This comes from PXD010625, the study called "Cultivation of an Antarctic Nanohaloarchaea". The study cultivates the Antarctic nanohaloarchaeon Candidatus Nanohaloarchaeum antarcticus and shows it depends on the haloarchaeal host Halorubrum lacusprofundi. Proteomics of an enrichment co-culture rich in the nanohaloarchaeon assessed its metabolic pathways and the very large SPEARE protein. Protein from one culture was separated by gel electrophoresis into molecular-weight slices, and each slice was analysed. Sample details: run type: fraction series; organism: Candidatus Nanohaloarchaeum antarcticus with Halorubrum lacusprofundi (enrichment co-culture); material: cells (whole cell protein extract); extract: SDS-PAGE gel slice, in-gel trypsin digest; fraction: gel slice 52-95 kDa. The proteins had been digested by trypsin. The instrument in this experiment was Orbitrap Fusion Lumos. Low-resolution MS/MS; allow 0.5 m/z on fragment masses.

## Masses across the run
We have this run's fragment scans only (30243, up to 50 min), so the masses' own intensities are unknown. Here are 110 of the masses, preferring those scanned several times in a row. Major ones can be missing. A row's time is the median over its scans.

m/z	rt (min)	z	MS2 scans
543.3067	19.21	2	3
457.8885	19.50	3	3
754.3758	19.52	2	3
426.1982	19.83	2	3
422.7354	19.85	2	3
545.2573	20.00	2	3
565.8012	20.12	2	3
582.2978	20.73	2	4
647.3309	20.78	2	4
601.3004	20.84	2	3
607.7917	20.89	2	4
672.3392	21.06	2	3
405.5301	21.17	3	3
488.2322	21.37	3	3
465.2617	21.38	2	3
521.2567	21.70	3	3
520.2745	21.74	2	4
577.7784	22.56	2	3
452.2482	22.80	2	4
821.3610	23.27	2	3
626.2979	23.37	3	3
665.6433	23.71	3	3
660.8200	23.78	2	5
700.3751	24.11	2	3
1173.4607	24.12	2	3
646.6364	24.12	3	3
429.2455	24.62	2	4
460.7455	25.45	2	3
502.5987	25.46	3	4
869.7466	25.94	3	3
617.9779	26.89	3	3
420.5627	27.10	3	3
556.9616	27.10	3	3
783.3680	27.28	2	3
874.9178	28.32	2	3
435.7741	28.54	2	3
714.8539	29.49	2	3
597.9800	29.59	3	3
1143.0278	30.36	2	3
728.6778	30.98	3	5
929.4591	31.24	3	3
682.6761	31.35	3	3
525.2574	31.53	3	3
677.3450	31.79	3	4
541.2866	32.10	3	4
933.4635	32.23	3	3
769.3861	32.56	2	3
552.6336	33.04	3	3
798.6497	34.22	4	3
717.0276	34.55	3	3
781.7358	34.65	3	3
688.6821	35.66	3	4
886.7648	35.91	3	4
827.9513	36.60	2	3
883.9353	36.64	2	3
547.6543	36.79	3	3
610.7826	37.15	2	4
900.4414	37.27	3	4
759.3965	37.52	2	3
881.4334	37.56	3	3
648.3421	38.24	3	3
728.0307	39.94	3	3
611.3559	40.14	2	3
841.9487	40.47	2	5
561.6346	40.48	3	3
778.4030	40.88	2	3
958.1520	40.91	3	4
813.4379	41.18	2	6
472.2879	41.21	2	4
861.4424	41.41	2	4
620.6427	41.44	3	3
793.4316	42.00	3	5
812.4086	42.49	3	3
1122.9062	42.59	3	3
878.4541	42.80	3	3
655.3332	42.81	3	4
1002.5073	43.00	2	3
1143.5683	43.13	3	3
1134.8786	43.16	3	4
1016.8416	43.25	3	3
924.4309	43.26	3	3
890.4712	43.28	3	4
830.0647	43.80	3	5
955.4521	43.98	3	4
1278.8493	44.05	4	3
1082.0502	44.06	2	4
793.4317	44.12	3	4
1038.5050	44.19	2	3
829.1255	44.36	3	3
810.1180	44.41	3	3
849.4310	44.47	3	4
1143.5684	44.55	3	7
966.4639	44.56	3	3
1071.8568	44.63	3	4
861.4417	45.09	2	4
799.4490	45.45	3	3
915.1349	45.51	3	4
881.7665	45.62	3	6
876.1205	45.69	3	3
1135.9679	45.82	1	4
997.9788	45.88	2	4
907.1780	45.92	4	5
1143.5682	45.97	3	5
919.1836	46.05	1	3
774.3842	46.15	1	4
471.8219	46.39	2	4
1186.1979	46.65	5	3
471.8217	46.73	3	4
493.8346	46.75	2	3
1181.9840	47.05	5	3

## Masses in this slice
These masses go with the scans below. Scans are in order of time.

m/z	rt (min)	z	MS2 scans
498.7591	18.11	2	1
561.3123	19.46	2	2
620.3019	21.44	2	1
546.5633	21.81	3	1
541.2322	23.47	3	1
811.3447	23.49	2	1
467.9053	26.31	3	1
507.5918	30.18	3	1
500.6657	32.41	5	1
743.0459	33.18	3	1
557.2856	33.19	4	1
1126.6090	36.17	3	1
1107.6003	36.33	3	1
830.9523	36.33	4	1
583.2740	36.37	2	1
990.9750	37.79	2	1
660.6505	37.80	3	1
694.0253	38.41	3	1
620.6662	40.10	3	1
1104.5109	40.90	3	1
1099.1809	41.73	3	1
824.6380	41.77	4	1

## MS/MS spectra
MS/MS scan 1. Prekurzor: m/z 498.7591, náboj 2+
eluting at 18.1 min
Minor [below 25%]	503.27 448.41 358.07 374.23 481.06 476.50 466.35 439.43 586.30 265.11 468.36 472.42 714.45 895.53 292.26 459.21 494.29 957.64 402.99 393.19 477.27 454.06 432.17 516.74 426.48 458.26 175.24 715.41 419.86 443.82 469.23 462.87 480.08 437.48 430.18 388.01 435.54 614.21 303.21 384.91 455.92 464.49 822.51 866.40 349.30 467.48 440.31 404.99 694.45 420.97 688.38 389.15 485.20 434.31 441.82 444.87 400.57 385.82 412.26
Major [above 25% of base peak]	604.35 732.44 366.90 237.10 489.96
Hits:
  TYKTEAQR [0.99]
Peak labels:
ion	m/z
y1 +R	175.24
y3 +AQ	374.23
y4 +E	503.27
y5 +T	604.35
y6 +K	732.44
y6++	366.90
y7 +Y	895.53
y7++	448.41
b2 +TY	265.11
b3 +K	393.19
b4 +T	494.29
y5-H2O	586.30
y6-H2O	714.45
a2	237.10
a4	466.35
precursor-H2O++	489.96

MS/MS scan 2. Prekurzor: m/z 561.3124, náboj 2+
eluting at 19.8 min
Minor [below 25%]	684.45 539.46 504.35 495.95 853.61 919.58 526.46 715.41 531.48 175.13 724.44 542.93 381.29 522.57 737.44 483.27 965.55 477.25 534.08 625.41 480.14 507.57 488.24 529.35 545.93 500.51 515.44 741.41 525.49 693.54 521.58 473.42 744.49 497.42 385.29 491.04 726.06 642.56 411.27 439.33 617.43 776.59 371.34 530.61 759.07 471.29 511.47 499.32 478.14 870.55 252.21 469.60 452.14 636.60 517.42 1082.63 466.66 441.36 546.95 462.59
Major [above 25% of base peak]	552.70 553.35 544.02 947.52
Hits:
  GGHEVTRPIR [0.99]
Peak labels:
ion	m/z
y1 +R	175.13
y3 +PI	385.29
y5 +TR	642.56
y6 +V	741.41
y6++	371.34
y7 +E	870.55
y8++ +H	504.35
b3 +GGH	252.21
b4 +E	381.29
b5 +V	480.14
b7 +TR	737.44
b9 +PI	947.52
y5-NH3	625.41
y6-NH3	724.44
a5	452.14
precursor-H2O++	552.70

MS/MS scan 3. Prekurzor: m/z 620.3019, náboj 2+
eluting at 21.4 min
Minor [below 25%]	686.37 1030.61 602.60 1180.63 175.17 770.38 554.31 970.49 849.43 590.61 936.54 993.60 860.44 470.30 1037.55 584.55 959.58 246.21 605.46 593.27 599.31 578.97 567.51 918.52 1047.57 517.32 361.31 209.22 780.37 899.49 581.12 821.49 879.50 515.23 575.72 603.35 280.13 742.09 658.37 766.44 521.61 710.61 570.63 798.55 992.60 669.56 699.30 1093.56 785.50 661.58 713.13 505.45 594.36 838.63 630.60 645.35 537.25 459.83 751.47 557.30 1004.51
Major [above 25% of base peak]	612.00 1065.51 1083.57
Hits:
  RLAESEYSER [0.99]
Peak labels:
ion	m/z
y1 +R	175.17
y4 +YSE	554.31
y6 +SE	770.38
y7 +E	899.49
y8 +A	970.49
y9 +L	1083.57
b4	470.30
b5 +S	557.30
b6 +E	686.37
b7 +Y	849.43
b8 +S	936.54
b9 +E	1065.51
y4-NH3	537.25
b8-H2O	918.52
b9-H2O	1047.57
a6	658.37
a7	821.49
a9	1037.55

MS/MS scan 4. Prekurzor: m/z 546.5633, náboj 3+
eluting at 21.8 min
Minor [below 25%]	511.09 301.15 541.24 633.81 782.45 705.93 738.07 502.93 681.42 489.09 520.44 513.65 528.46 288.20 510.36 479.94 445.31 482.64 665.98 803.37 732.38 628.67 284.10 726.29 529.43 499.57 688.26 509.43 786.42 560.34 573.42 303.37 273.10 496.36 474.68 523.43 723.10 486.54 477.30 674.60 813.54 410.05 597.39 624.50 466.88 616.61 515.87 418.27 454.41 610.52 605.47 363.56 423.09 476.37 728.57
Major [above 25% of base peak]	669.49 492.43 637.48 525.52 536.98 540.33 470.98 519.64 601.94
Hits:
  YHAM[Oxidation]DRDENWER [0.65]
  YHAMDRDENW[Oxidation]ER [0.20]
  other [0.15]
Peak labels, assuming the first:
ion	m/z
y7++	502.93
y8++ +D	560.34
y9++ +M[Oxidation]	633.81
y10++ +A	669.49
y11++ +H	738.07
y11+++	492.43
b2 +YH	301.15
b11++	732.38
a2	273.10

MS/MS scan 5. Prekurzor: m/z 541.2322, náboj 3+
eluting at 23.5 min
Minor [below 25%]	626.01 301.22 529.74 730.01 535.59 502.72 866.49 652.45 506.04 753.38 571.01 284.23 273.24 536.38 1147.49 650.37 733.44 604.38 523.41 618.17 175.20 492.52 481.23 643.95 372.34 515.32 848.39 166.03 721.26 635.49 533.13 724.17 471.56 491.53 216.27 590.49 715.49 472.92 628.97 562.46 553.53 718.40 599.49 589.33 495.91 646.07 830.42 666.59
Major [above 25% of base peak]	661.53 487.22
Hits:
  YHAMDRDENWER [0.99]
Peak labels:
ion	m/z
y5	733.44
y6 +D	848.39
y7++ +R	502.72
y9++ +MD	626.01
y10++ +A	661.53
y11++ +H	730.01
y11+++	487.22
b2 +YH	301.22
y10-H2O++	652.45
a2	273.24
precursor-H2O+++	535.59

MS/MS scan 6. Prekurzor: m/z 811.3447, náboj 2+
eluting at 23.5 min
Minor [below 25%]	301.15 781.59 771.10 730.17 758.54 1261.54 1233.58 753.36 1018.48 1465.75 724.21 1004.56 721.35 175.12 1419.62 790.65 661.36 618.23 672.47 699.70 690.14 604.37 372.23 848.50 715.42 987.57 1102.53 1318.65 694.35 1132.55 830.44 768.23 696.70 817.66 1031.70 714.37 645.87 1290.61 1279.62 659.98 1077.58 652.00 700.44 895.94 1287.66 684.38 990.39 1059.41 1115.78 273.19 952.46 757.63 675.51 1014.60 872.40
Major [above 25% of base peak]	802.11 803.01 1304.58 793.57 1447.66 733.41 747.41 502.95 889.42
The same neutral mass as scan 5, at another charge and at about the same time. Recurring here: that scan's b2, y5, y6, y7++, y10++ and y11++.
Hits:
  YHAMDRDENWER [0.99]
Peak labels:
ion	m/z
y1 +R	175.12
y4 +NWE	604.37
y5 +E	733.41
y6 +D	848.50
y7 +R	1004.56
y7++	502.95
y10++ +AMD	661.36
y11++ +H	730.17
b2 +YH	301.15
b3 +A	372.23
b5 +MD	618.23
b7 +RD	889.42
b8 +E	1018.48
b9 +N	1132.55
b10 +W	1318.65
b10++	659.98
b11 +E	1447.66
y5-H2O	715.42
y6-H2O	830.44
y7-NH3	987.57
y8-NH3	1102.53
y9-NH3	1233.58
y10-NH3	1304.58
b7-NH3	872.40
a2	273.19
a8	990.39
a10	1290.61
a11	1419.62
precursor-H2O++	802.11

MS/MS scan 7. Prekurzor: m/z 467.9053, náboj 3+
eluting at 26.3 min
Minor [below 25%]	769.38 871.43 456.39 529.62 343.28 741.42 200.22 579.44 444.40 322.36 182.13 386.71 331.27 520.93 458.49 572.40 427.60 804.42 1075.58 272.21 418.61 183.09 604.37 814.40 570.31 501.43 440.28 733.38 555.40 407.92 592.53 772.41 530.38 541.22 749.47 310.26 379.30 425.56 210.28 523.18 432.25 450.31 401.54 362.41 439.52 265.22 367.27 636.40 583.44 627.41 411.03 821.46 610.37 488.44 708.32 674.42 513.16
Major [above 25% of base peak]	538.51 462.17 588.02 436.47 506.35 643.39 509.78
Hits:
  QVVGFGGNHYAPR [0.99]
Peak labels:
ion	m/z
y2 +PR	272.21
y3 +A	343.28
y4 +Y	506.35
y5 +H	643.39
y5++	322.36
y6++ +N	379.30
y7 +G	814.40
y7++	407.92
y8 +G	871.43
y8++	436.47
y9++ +F	509.78
y10 +G	1075.58
y10++	538.51
y11++ +V	588.02
b2-H2O	210.28
b3-NH3	310.26
b4-NH3	367.27
b6-H2O	570.31
b7-H2O	627.41
b8-H2O	741.42
a2	200.22
precursor-H2O+++	462.17

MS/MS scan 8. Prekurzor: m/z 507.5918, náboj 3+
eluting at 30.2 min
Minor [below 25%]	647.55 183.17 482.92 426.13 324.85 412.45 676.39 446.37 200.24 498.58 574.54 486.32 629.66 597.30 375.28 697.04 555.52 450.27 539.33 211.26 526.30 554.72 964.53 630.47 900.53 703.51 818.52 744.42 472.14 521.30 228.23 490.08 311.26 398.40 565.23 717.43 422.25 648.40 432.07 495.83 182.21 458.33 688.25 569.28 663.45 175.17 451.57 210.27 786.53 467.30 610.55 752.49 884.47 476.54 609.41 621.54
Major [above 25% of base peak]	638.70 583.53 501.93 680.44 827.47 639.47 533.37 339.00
Hits:
  QVQGGSHFFSALSR [0.99]
Peak labels:
ion	m/z
y1 +R	175.17
y3 +LS	375.28
y4 +A	446.37
y5 +S	533.37
y6 +F	680.44
y7 +F	827.47
y8 +H	964.53
y8++	482.92
y9++ +S	526.30
y11++ +GG	583.53
y12++ +Q	647.55
y13++ +V	697.04
b2 +QV	228.23
b2-H2O	210.27
b6-H2O	539.33
b7-H2O	676.39
b7-H2O++	339.00
b8-H2O++	412.45
a2	200.24
precursor-H2O+++	501.93

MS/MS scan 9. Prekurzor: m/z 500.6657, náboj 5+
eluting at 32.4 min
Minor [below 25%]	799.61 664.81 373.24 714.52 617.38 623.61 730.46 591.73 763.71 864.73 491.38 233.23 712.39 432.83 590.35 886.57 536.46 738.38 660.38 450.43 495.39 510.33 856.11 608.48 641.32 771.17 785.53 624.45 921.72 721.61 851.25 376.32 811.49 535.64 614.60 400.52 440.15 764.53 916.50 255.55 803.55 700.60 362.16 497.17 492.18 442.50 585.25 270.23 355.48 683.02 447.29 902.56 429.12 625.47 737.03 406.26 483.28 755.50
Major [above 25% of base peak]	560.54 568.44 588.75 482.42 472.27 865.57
Hits:
  FIVGREFERDPELVVAMHPTR as its M+1 isotope [0.90]
Peak labels:
ion	m/z
y3 +PTR	373.24
y4 +H	510.33
y5 +M	641.32
y6 +A	712.39
y7 +V	811.49
y12++	683.02
b12++	738.38
b11-H2O++	664.81
a2	233.23

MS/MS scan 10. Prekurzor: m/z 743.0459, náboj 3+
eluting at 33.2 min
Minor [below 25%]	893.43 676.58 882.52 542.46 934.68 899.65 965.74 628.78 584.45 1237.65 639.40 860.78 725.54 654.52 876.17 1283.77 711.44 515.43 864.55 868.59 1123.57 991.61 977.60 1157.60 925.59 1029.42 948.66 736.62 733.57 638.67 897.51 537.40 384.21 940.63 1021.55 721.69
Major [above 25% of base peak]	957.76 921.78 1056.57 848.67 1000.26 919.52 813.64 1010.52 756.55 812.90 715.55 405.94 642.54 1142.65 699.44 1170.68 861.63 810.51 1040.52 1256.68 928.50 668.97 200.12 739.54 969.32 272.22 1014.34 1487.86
Hits:
  GAALAFAHGFNIHYNQIEPR as its M+1 isotope [0.99]
Peak labels:
ion	m/z
y2 +PR	272.22
y6	756.55
y7 +Y	919.52
y8 +H	1056.57
y10 +NI	1283.77
y12 +GF	1487.86
y13++ +H	812.90
y13+++	542.46
y14++ +A	848.67
y15++ +F	921.78
y16++ +A	957.76
y16+++	638.67
y17++ +L	1014.34
y17+++	676.58
b3 +GAA	200.12
b8	739.54
b12	1170.68
b13++ +H	654.52
y16-H2O++	948.66
b7-H2O	584.45
a8	711.44
b5 or y3-NH3	384.21
y10++ or y5	642.54

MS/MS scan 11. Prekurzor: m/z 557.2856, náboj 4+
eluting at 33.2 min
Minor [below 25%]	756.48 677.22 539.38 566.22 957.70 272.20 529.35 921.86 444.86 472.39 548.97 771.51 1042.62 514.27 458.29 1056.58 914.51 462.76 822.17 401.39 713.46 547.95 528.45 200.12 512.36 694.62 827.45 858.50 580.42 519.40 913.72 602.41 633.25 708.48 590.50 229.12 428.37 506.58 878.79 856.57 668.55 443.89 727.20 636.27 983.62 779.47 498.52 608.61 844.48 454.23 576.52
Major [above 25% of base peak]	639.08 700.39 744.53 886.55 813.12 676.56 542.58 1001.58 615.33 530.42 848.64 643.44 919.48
Hits:
  GAALAFAHGFNIHYNQIEPR [0.99]
Peak labels:
ion	m/z
y2 +PR	272.20
y3 +E	401.39
y4 +I	514.27
y6 +NQ	756.48
y7 +Y	919.48
y8 +H	1056.58
y12++	744.53
y13++ +H	813.12
y13+++	542.58
y15++ +FA	921.86
y15+++	615.33
y16++ +A	957.70
y16+++	639.08
y17+++ +L	676.56
y18+++ +A	700.39
b3 +GAA	200.12
b7	602.41
b10++ +HGF	472.39
b17++	913.72

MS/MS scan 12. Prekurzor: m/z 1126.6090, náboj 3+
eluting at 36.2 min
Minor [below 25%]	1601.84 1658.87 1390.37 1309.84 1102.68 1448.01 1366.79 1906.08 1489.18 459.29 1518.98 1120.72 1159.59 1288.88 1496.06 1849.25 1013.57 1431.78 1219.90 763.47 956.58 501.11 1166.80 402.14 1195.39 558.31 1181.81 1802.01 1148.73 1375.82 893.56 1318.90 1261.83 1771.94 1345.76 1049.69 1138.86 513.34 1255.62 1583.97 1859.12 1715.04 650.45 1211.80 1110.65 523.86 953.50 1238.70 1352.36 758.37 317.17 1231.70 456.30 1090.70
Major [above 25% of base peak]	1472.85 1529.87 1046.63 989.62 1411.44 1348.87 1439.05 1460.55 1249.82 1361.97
Hits:
  [Carbamidomethyl]-SGDAAVVTVRPQKPLSIEPSGEIPELGSFAIR [0.60]
  SGD[Carbamidomethyl]AAVVTVRPQKPLSIEPSGEIPELGSFAIR [0.10]
  other [0.30]
Peak labels, assuming the first:
ion	m/z
y6	650.45
y7 +L	763.47
y9 +PE	989.62
y10 +I	1102.68
y11 +E	1231.70
y12 +G	1288.88
y13 +S	1375.82
y14 +P	1472.85
y15 +E	1601.84
y16 +I	1715.04
y17 +S	1802.01
y27++	1460.55
y28++ +A	1496.06
b3 +[Carbamidomethyl]-SGD	317.17
b5 +AA	459.29
b6 +V	558.31
b8 +VT	758.37
b10 +VR	1013.57
b11 +P	1110.65
b12 +Q	1238.70
b13 +K	1366.79
b18	1906.08
b18++	953.50
b22++	1138.86
b23++ +I	1195.39
y25-H2O++	1352.36
b13-H2O	1348.87
precursor-H2O+++	1120.72

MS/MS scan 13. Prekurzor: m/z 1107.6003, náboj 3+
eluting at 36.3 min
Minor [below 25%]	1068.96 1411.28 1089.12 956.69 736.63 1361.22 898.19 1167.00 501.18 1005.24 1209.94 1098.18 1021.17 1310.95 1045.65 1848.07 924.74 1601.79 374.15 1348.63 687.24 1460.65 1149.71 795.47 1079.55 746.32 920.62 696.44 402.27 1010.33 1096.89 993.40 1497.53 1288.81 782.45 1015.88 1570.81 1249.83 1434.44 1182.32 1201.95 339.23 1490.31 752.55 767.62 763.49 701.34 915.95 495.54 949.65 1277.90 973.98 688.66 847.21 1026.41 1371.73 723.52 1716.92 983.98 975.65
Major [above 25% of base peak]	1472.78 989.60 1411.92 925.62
Hits:
  SGDAAVVTVRPQKPLSIEPSGEIPELGSFAIR [0.90]
Peak labels:
ion	m/z
y7	763.49
y9 +PE	989.60
y9++	495.54
y12 +GEI	1288.81
y13++ +S	688.66
y14 +P	1472.78
y15 +E	1601.79
y24++	1310.95
y25++ +T	1361.22
y26++ +V	1411.28
y27++ +V	1460.65
b5	402.27
b6 +V	501.18
b8 +VT	701.34
b21++	1045.65
b23++ +EI	1167.00
b9-H2O	782.45
a5	374.15
y27+++ or b19++	973.98

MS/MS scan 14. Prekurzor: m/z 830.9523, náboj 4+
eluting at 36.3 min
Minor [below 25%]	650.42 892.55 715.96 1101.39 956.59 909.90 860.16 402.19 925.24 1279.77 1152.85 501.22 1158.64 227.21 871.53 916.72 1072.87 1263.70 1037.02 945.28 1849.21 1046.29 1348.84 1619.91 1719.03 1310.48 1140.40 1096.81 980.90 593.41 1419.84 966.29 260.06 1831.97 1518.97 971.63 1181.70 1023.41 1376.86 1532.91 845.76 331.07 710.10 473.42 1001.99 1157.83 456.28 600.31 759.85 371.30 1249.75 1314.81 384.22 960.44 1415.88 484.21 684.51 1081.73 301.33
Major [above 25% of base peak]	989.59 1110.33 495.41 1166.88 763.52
The same neutral mass as scan 13, at another charge and at about the same time. The peaks in common include scan 13's b5, b6, b23++, y7, y9 and y9++.
Hits:
  SGDAAVVTVRPQKPLSIEPSGEIPELGSFAIR [0.99]
Peak labels:
ion	m/z
y5	593.41
y6 +G	650.42
y7 +L	763.52
y8 +E	892.55
y9 +P	989.59
y9++	495.41
b3 +SGD	260.06
b4 +A	331.07
b5 +A	402.19
b6 +V	501.22
b7 +V	600.31
b10 +TVR	956.59
b12 +PQ	1181.70
b18	1849.21
b18++	925.24
b22++	1110.33
b23++ +I	1166.88
b25++ +PE	1279.77
y9-H2O	971.63
b5-H2O	384.22
b22-H2O++	1101.39
b23-H2O++	1157.83

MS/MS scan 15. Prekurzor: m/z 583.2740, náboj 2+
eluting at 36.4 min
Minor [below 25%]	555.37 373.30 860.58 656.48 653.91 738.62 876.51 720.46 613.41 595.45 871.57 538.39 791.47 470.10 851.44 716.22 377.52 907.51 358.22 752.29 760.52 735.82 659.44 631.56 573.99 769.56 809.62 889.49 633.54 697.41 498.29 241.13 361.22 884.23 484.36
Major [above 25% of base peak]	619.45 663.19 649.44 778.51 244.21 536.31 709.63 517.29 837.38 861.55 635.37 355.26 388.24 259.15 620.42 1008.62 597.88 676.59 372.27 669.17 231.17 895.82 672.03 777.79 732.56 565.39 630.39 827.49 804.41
Hits:
  [Gln->pyro-Glu]-QFEELYEPK [0.95]
Peak labels:
ion	m/z
y2 +PK	244.21
y3 +E	373.30
y4 +Y	536.31
y5 +L	649.44
y6 +E	778.51
y7 +E	907.51
b2 +[Gln->pyro-Glu]-QF	259.15
b3 +E	388.24
b4 +E	517.29
b5 +L	630.39
y7-H2O	889.49
b2-H2O	241.13
b5-NH3	613.41
a2	231.17

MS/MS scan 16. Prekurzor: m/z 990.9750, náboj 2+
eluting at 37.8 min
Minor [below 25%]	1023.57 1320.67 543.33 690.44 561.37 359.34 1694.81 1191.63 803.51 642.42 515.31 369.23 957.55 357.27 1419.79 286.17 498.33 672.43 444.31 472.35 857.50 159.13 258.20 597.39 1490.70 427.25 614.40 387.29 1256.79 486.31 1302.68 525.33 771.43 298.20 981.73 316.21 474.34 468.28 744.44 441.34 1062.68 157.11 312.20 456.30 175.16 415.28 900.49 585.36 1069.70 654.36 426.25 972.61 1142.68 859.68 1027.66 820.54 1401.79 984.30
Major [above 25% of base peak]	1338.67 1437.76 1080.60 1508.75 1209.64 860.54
Hits:
  GVEWAVEEGYGIESDLAR as its M+1 isotope [0.99]
Peak labels:
ion	m/z
y1 +R	175.16
y3 +LA	359.34
y4 +D	474.34
y5 +S	561.37
y6 +E	690.44
y7 +I	803.51
y8 +G	860.54
y9 +Y	1023.57
y10 +G	1080.60
y11 +E	1209.64
y12 +E	1338.67
y13 +V	1437.76
y14 +A	1508.75
y15 +W	1694.81
b3 +GVE	286.17
b4 +W	472.35
b5 +A	543.33
b6 +V	642.42
b7 +E	771.43
b8 +E	900.49
b9 +G	957.55
y4-H2O	456.30
y6-H2O	672.43
y10-H2O	1062.68
y11-H2O	1191.63
y12-H2O	1320.67
y14-H2O	1490.70
b5-H2O	525.33
b13-H2O	1401.79
a3	258.20
a4	444.31
a5	515.31
a6	614.40
precursor-H2O++	981.73
imm W	159.13

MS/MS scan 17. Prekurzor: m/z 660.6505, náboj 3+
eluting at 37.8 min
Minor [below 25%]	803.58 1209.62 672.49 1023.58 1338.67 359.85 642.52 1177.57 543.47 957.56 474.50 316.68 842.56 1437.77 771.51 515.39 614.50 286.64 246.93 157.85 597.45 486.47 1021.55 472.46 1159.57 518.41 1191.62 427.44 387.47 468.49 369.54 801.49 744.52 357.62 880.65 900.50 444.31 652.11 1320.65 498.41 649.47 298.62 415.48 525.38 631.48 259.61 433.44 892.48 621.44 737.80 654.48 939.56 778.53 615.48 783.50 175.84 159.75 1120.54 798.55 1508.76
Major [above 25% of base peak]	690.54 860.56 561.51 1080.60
Hits:
  GVEWAVEEGYGIESDLAR [0.99]
Peak labels:
ion	m/z
y4	474.50
y5 +S	561.51
y6 +E	690.54
y7 +I	803.58
y8 +G	860.56
y9 +Y	1023.58
y10 +G	1080.60
y11 +E	1209.62
y12 +E	1338.67
y13 +V	1437.77
y14 +A	1508.76
b4	472.46
b5 +A	543.47
b6 +V	642.52
b7 +E	771.51
b8 +E	900.50
b9 +G	957.56
b10 +Y	1120.54
b11 +G	1177.57
y6-H2O	672.49
y8-H2O	842.56
b5-H2O	525.38
b9-H2O	939.56
a5	515.39
a6	614.50

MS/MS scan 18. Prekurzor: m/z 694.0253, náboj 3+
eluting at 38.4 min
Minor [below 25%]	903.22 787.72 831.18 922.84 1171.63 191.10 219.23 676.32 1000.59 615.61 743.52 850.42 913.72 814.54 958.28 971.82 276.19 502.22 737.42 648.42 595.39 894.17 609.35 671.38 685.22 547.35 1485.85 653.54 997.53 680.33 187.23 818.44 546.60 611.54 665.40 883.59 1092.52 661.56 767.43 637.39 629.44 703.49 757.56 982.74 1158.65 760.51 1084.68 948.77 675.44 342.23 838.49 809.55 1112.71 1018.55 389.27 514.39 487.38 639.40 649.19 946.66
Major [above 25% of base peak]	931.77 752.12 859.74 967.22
Hits:
  FAGSGSAPLAGEILEWYRR [0.99]
Peak labels:
ion	m/z
y9++	611.54
y12++ +PLA	752.12
y13++ +A	787.72
y14++ +S	831.18
y16++ +SG	903.22
y17++ +G	931.77
y18++ +A	967.22
b2 +FA	219.23
b3 +G	276.19
y16-H2O++	894.17
y18-H2O++	958.28
y15++ or b10	859.74
y6 or y17-H2O++	922.84

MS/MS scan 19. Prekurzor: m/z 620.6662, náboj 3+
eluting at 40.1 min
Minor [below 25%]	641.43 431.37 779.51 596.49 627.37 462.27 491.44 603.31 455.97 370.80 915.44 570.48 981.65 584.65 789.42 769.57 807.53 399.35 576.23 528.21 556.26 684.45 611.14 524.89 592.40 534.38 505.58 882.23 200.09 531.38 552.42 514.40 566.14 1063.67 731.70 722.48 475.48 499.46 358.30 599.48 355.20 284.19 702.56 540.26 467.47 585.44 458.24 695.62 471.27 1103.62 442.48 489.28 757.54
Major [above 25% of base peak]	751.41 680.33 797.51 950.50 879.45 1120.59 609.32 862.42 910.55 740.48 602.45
Hits:
  IGIASQAVGLAQAAFDEAK [0.99]
Peak labels:
ion	m/z
y4	462.27
y5 +F	609.32
y6 +A	680.33
y7 +A	751.41
y8 +Q	879.45
y9 +A	950.50
y10 +L	1063.67
y11 +G	1120.59
b3 +IGI	284.19
b4 +A	355.20
b6 +SQ	570.48
b7 +A	641.43
b8 +V	740.48
b9 +G	797.51
b9++	399.35
b10 +L	910.55
b10++	455.97
b11 +A	981.65
b11++	491.44
b16++	757.54
y8-NH3	862.42
y11-NH3	1103.62
b8-H2O	722.48
b9-H2O	779.51

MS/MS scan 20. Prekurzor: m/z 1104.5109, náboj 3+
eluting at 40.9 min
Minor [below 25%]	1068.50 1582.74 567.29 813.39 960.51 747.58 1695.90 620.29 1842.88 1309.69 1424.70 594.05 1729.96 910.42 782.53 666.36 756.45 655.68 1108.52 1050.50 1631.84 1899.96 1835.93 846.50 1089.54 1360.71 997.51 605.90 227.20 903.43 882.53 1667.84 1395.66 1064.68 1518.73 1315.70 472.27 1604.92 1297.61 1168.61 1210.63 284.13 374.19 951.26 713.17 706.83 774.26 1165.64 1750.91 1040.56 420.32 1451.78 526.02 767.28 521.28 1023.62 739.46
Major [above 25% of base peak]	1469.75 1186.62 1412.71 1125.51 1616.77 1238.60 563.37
Hits:
  RAEDYM[Oxidation]QSAGIADSALFGPEPEFFVFDSAK [0.99]
Peak labels:
ion	m/z
y4	420.32
y5 +F	567.29
y5++	284.13
y6 +V	666.36
y7 +F	813.39
y8 +F	960.51
y9 +E	1089.54
y10 +P	1186.62
y10++	594.05
y11 +E	1315.70
y12 +P	1412.71
y12++	706.83
y13 +G	1469.75
y14 +F	1616.77
y15 +L	1729.96
b4	472.27
b7 +YM[Oxidation]Q	910.42
b8 +S	997.51
b9 +A	1068.50
b10 +G	1125.51
b10++	563.37
b11 +I	1238.60
b12 +A	1309.69
b12++	655.68
b13 +D	1424.70
b14++ +S	756.45
b15 +A	1582.74
b16 +L	1695.90
b17 +F	1842.88
b18 +G	1899.96
y10-H2O	1168.61
y11-H2O	1297.61
y12-NH3	1395.66
y13-H2O	1451.78
b9-H2O	1050.50
b10-NH3	1108.52
a7	882.53
a9	1040.56
a11	1210.63
a16	1667.84

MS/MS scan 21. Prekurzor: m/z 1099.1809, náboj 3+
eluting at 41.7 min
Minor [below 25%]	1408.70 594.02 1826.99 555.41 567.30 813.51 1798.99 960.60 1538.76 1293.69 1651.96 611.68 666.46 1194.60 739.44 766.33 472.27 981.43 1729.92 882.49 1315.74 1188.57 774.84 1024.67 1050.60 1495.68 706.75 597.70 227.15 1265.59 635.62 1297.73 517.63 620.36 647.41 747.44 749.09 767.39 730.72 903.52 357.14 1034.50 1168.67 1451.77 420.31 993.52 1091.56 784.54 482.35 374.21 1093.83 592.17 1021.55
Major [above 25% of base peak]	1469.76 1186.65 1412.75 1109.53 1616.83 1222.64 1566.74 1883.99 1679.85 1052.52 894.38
Relative to scan 20, this peptide measures about 15.99 Da lighter. Shared peaks include scan 20's y8, y10, y10++, y11, y12, y13, y14 and y15. Moved by the same mass, divided by the ion's charge: that scan's b7 to 894.38, b8 to 981.43, b9 to 1052.52, b10 to 1109.53, b10++ to 555.41.
Hits:
  RAEDYMQSAGIADSALFGPEPEFFVFDSAK [0.99]
Peak labels:
ion	m/z
y4	420.31
y5 +F	567.30
y6 +V	666.46
y7 +F	813.51
y8 +F	960.60
y10 +PE	1186.65
y10++	594.02
y11 +E	1315.74
y12 +P	1412.75
y13 +G	1469.76
y14 +F	1616.83
y15 +L	1729.92
b3 +RAE	357.14
b4 +D	472.27
b6 +YM	766.33
b7 +Q	894.38
b8 +S	981.43
b9 +A	1052.52
b10 +G	1109.53
b10++	555.41
b11 +I	1222.64
b11++	611.68
b12 +A	1293.69
b12++	647.41
b13 +D	1408.70
b14 +S	1495.68
b15 +A	1566.74
b16 +L	1679.85
b17 +F	1826.99
b18 +G	1883.99
y11-H2O	1297.73
y13-H2O	1451.77
b9-H2O	1034.50
b10-H2O	1091.56
b14-H2O++	739.44
b15-H2O++	774.84
a11	1194.60
a15	1538.76
b6 iso1	767.39

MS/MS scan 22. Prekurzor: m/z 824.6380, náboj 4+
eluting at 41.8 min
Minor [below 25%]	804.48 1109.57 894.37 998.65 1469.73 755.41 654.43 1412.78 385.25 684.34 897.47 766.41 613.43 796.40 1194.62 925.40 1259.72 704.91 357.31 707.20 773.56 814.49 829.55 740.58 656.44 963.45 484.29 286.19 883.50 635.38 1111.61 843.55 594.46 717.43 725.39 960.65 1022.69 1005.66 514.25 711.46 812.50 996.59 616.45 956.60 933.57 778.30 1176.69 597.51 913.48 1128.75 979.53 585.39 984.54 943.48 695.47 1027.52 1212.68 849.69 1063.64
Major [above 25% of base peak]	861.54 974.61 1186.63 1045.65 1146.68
The same neutral mass as scan 21, in a different charge state and at about the same time. The peaks in common include that scan's b3, b6, b7, b10, y8, y10, y12 and y13.
Hits:
  RAEDYMQSAGIADSALFGPEPEFFVFDSAK [0.90]
Peak labels:
ion	m/z
y8	960.65
y10 +PE	1186.63
y12 +PE	1412.78
y12++	707.20
y13 +G	1469.73
b3 +RAE	357.31
b5 +DY	635.38
b6 +M	766.41
b7 +Q	894.37
b10 +SAG	1109.57
b13++ +IAD	704.91
y7-NH3	796.40
y8-NH3	943.48
b8-H2O	963.45
b18-H2O++	933.57
a11	1194.62

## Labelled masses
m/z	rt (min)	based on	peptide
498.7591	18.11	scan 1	TYKTEAQR
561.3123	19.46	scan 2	GGHEVTRPIR
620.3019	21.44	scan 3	RLAESEYSER
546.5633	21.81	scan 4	YHAM[Oxidation]DRDENWER (site uncertain)
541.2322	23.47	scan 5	YHAMDRDENWER
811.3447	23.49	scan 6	YHAMDRDENWER
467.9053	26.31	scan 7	QVVGFGGNHYAPR
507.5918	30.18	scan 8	QVQGGSHFFSALSR
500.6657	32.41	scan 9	FIVGREFERDPELVVAMHPTR as its M+1 isotope
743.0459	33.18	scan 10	GAALAFAHGFNIHYNQIEPR as its M+1 isotope
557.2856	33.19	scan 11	GAALAFAHGFNIHYNQIEPR
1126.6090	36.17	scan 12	[Carbamidomethyl]-SGDAAVVTVRPQKPLSIEPSGEIPELGSFAIR (uncertain)
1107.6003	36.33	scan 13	SGDAAVVTVRPQKPLSIEPSGEIPELGSFAIR
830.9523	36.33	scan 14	SGDAAVVTVRPQKPLSIEPSGEIPELGSFAIR
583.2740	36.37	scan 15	[Gln->pyro-Glu]-QFEELYEPK
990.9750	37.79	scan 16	GVEWAVEEGYGIESDLAR as its M+1 isotope
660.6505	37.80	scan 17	GVEWAVEEGYGIESDLAR
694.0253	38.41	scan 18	FAGSGSAPLAGEILEWYRR
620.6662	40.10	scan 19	IGIASQAVGLAQAAFDEAK
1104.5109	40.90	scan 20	RAEDYM[Oxidation]QSAGIADSALFGPEPEFFVFDSAK
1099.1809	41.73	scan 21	RAEDYMQSAGIADSALFGPEPEFFVFDSAK
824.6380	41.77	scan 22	RAEDYMQSAGIADSALFGPEPEFFVFDSAK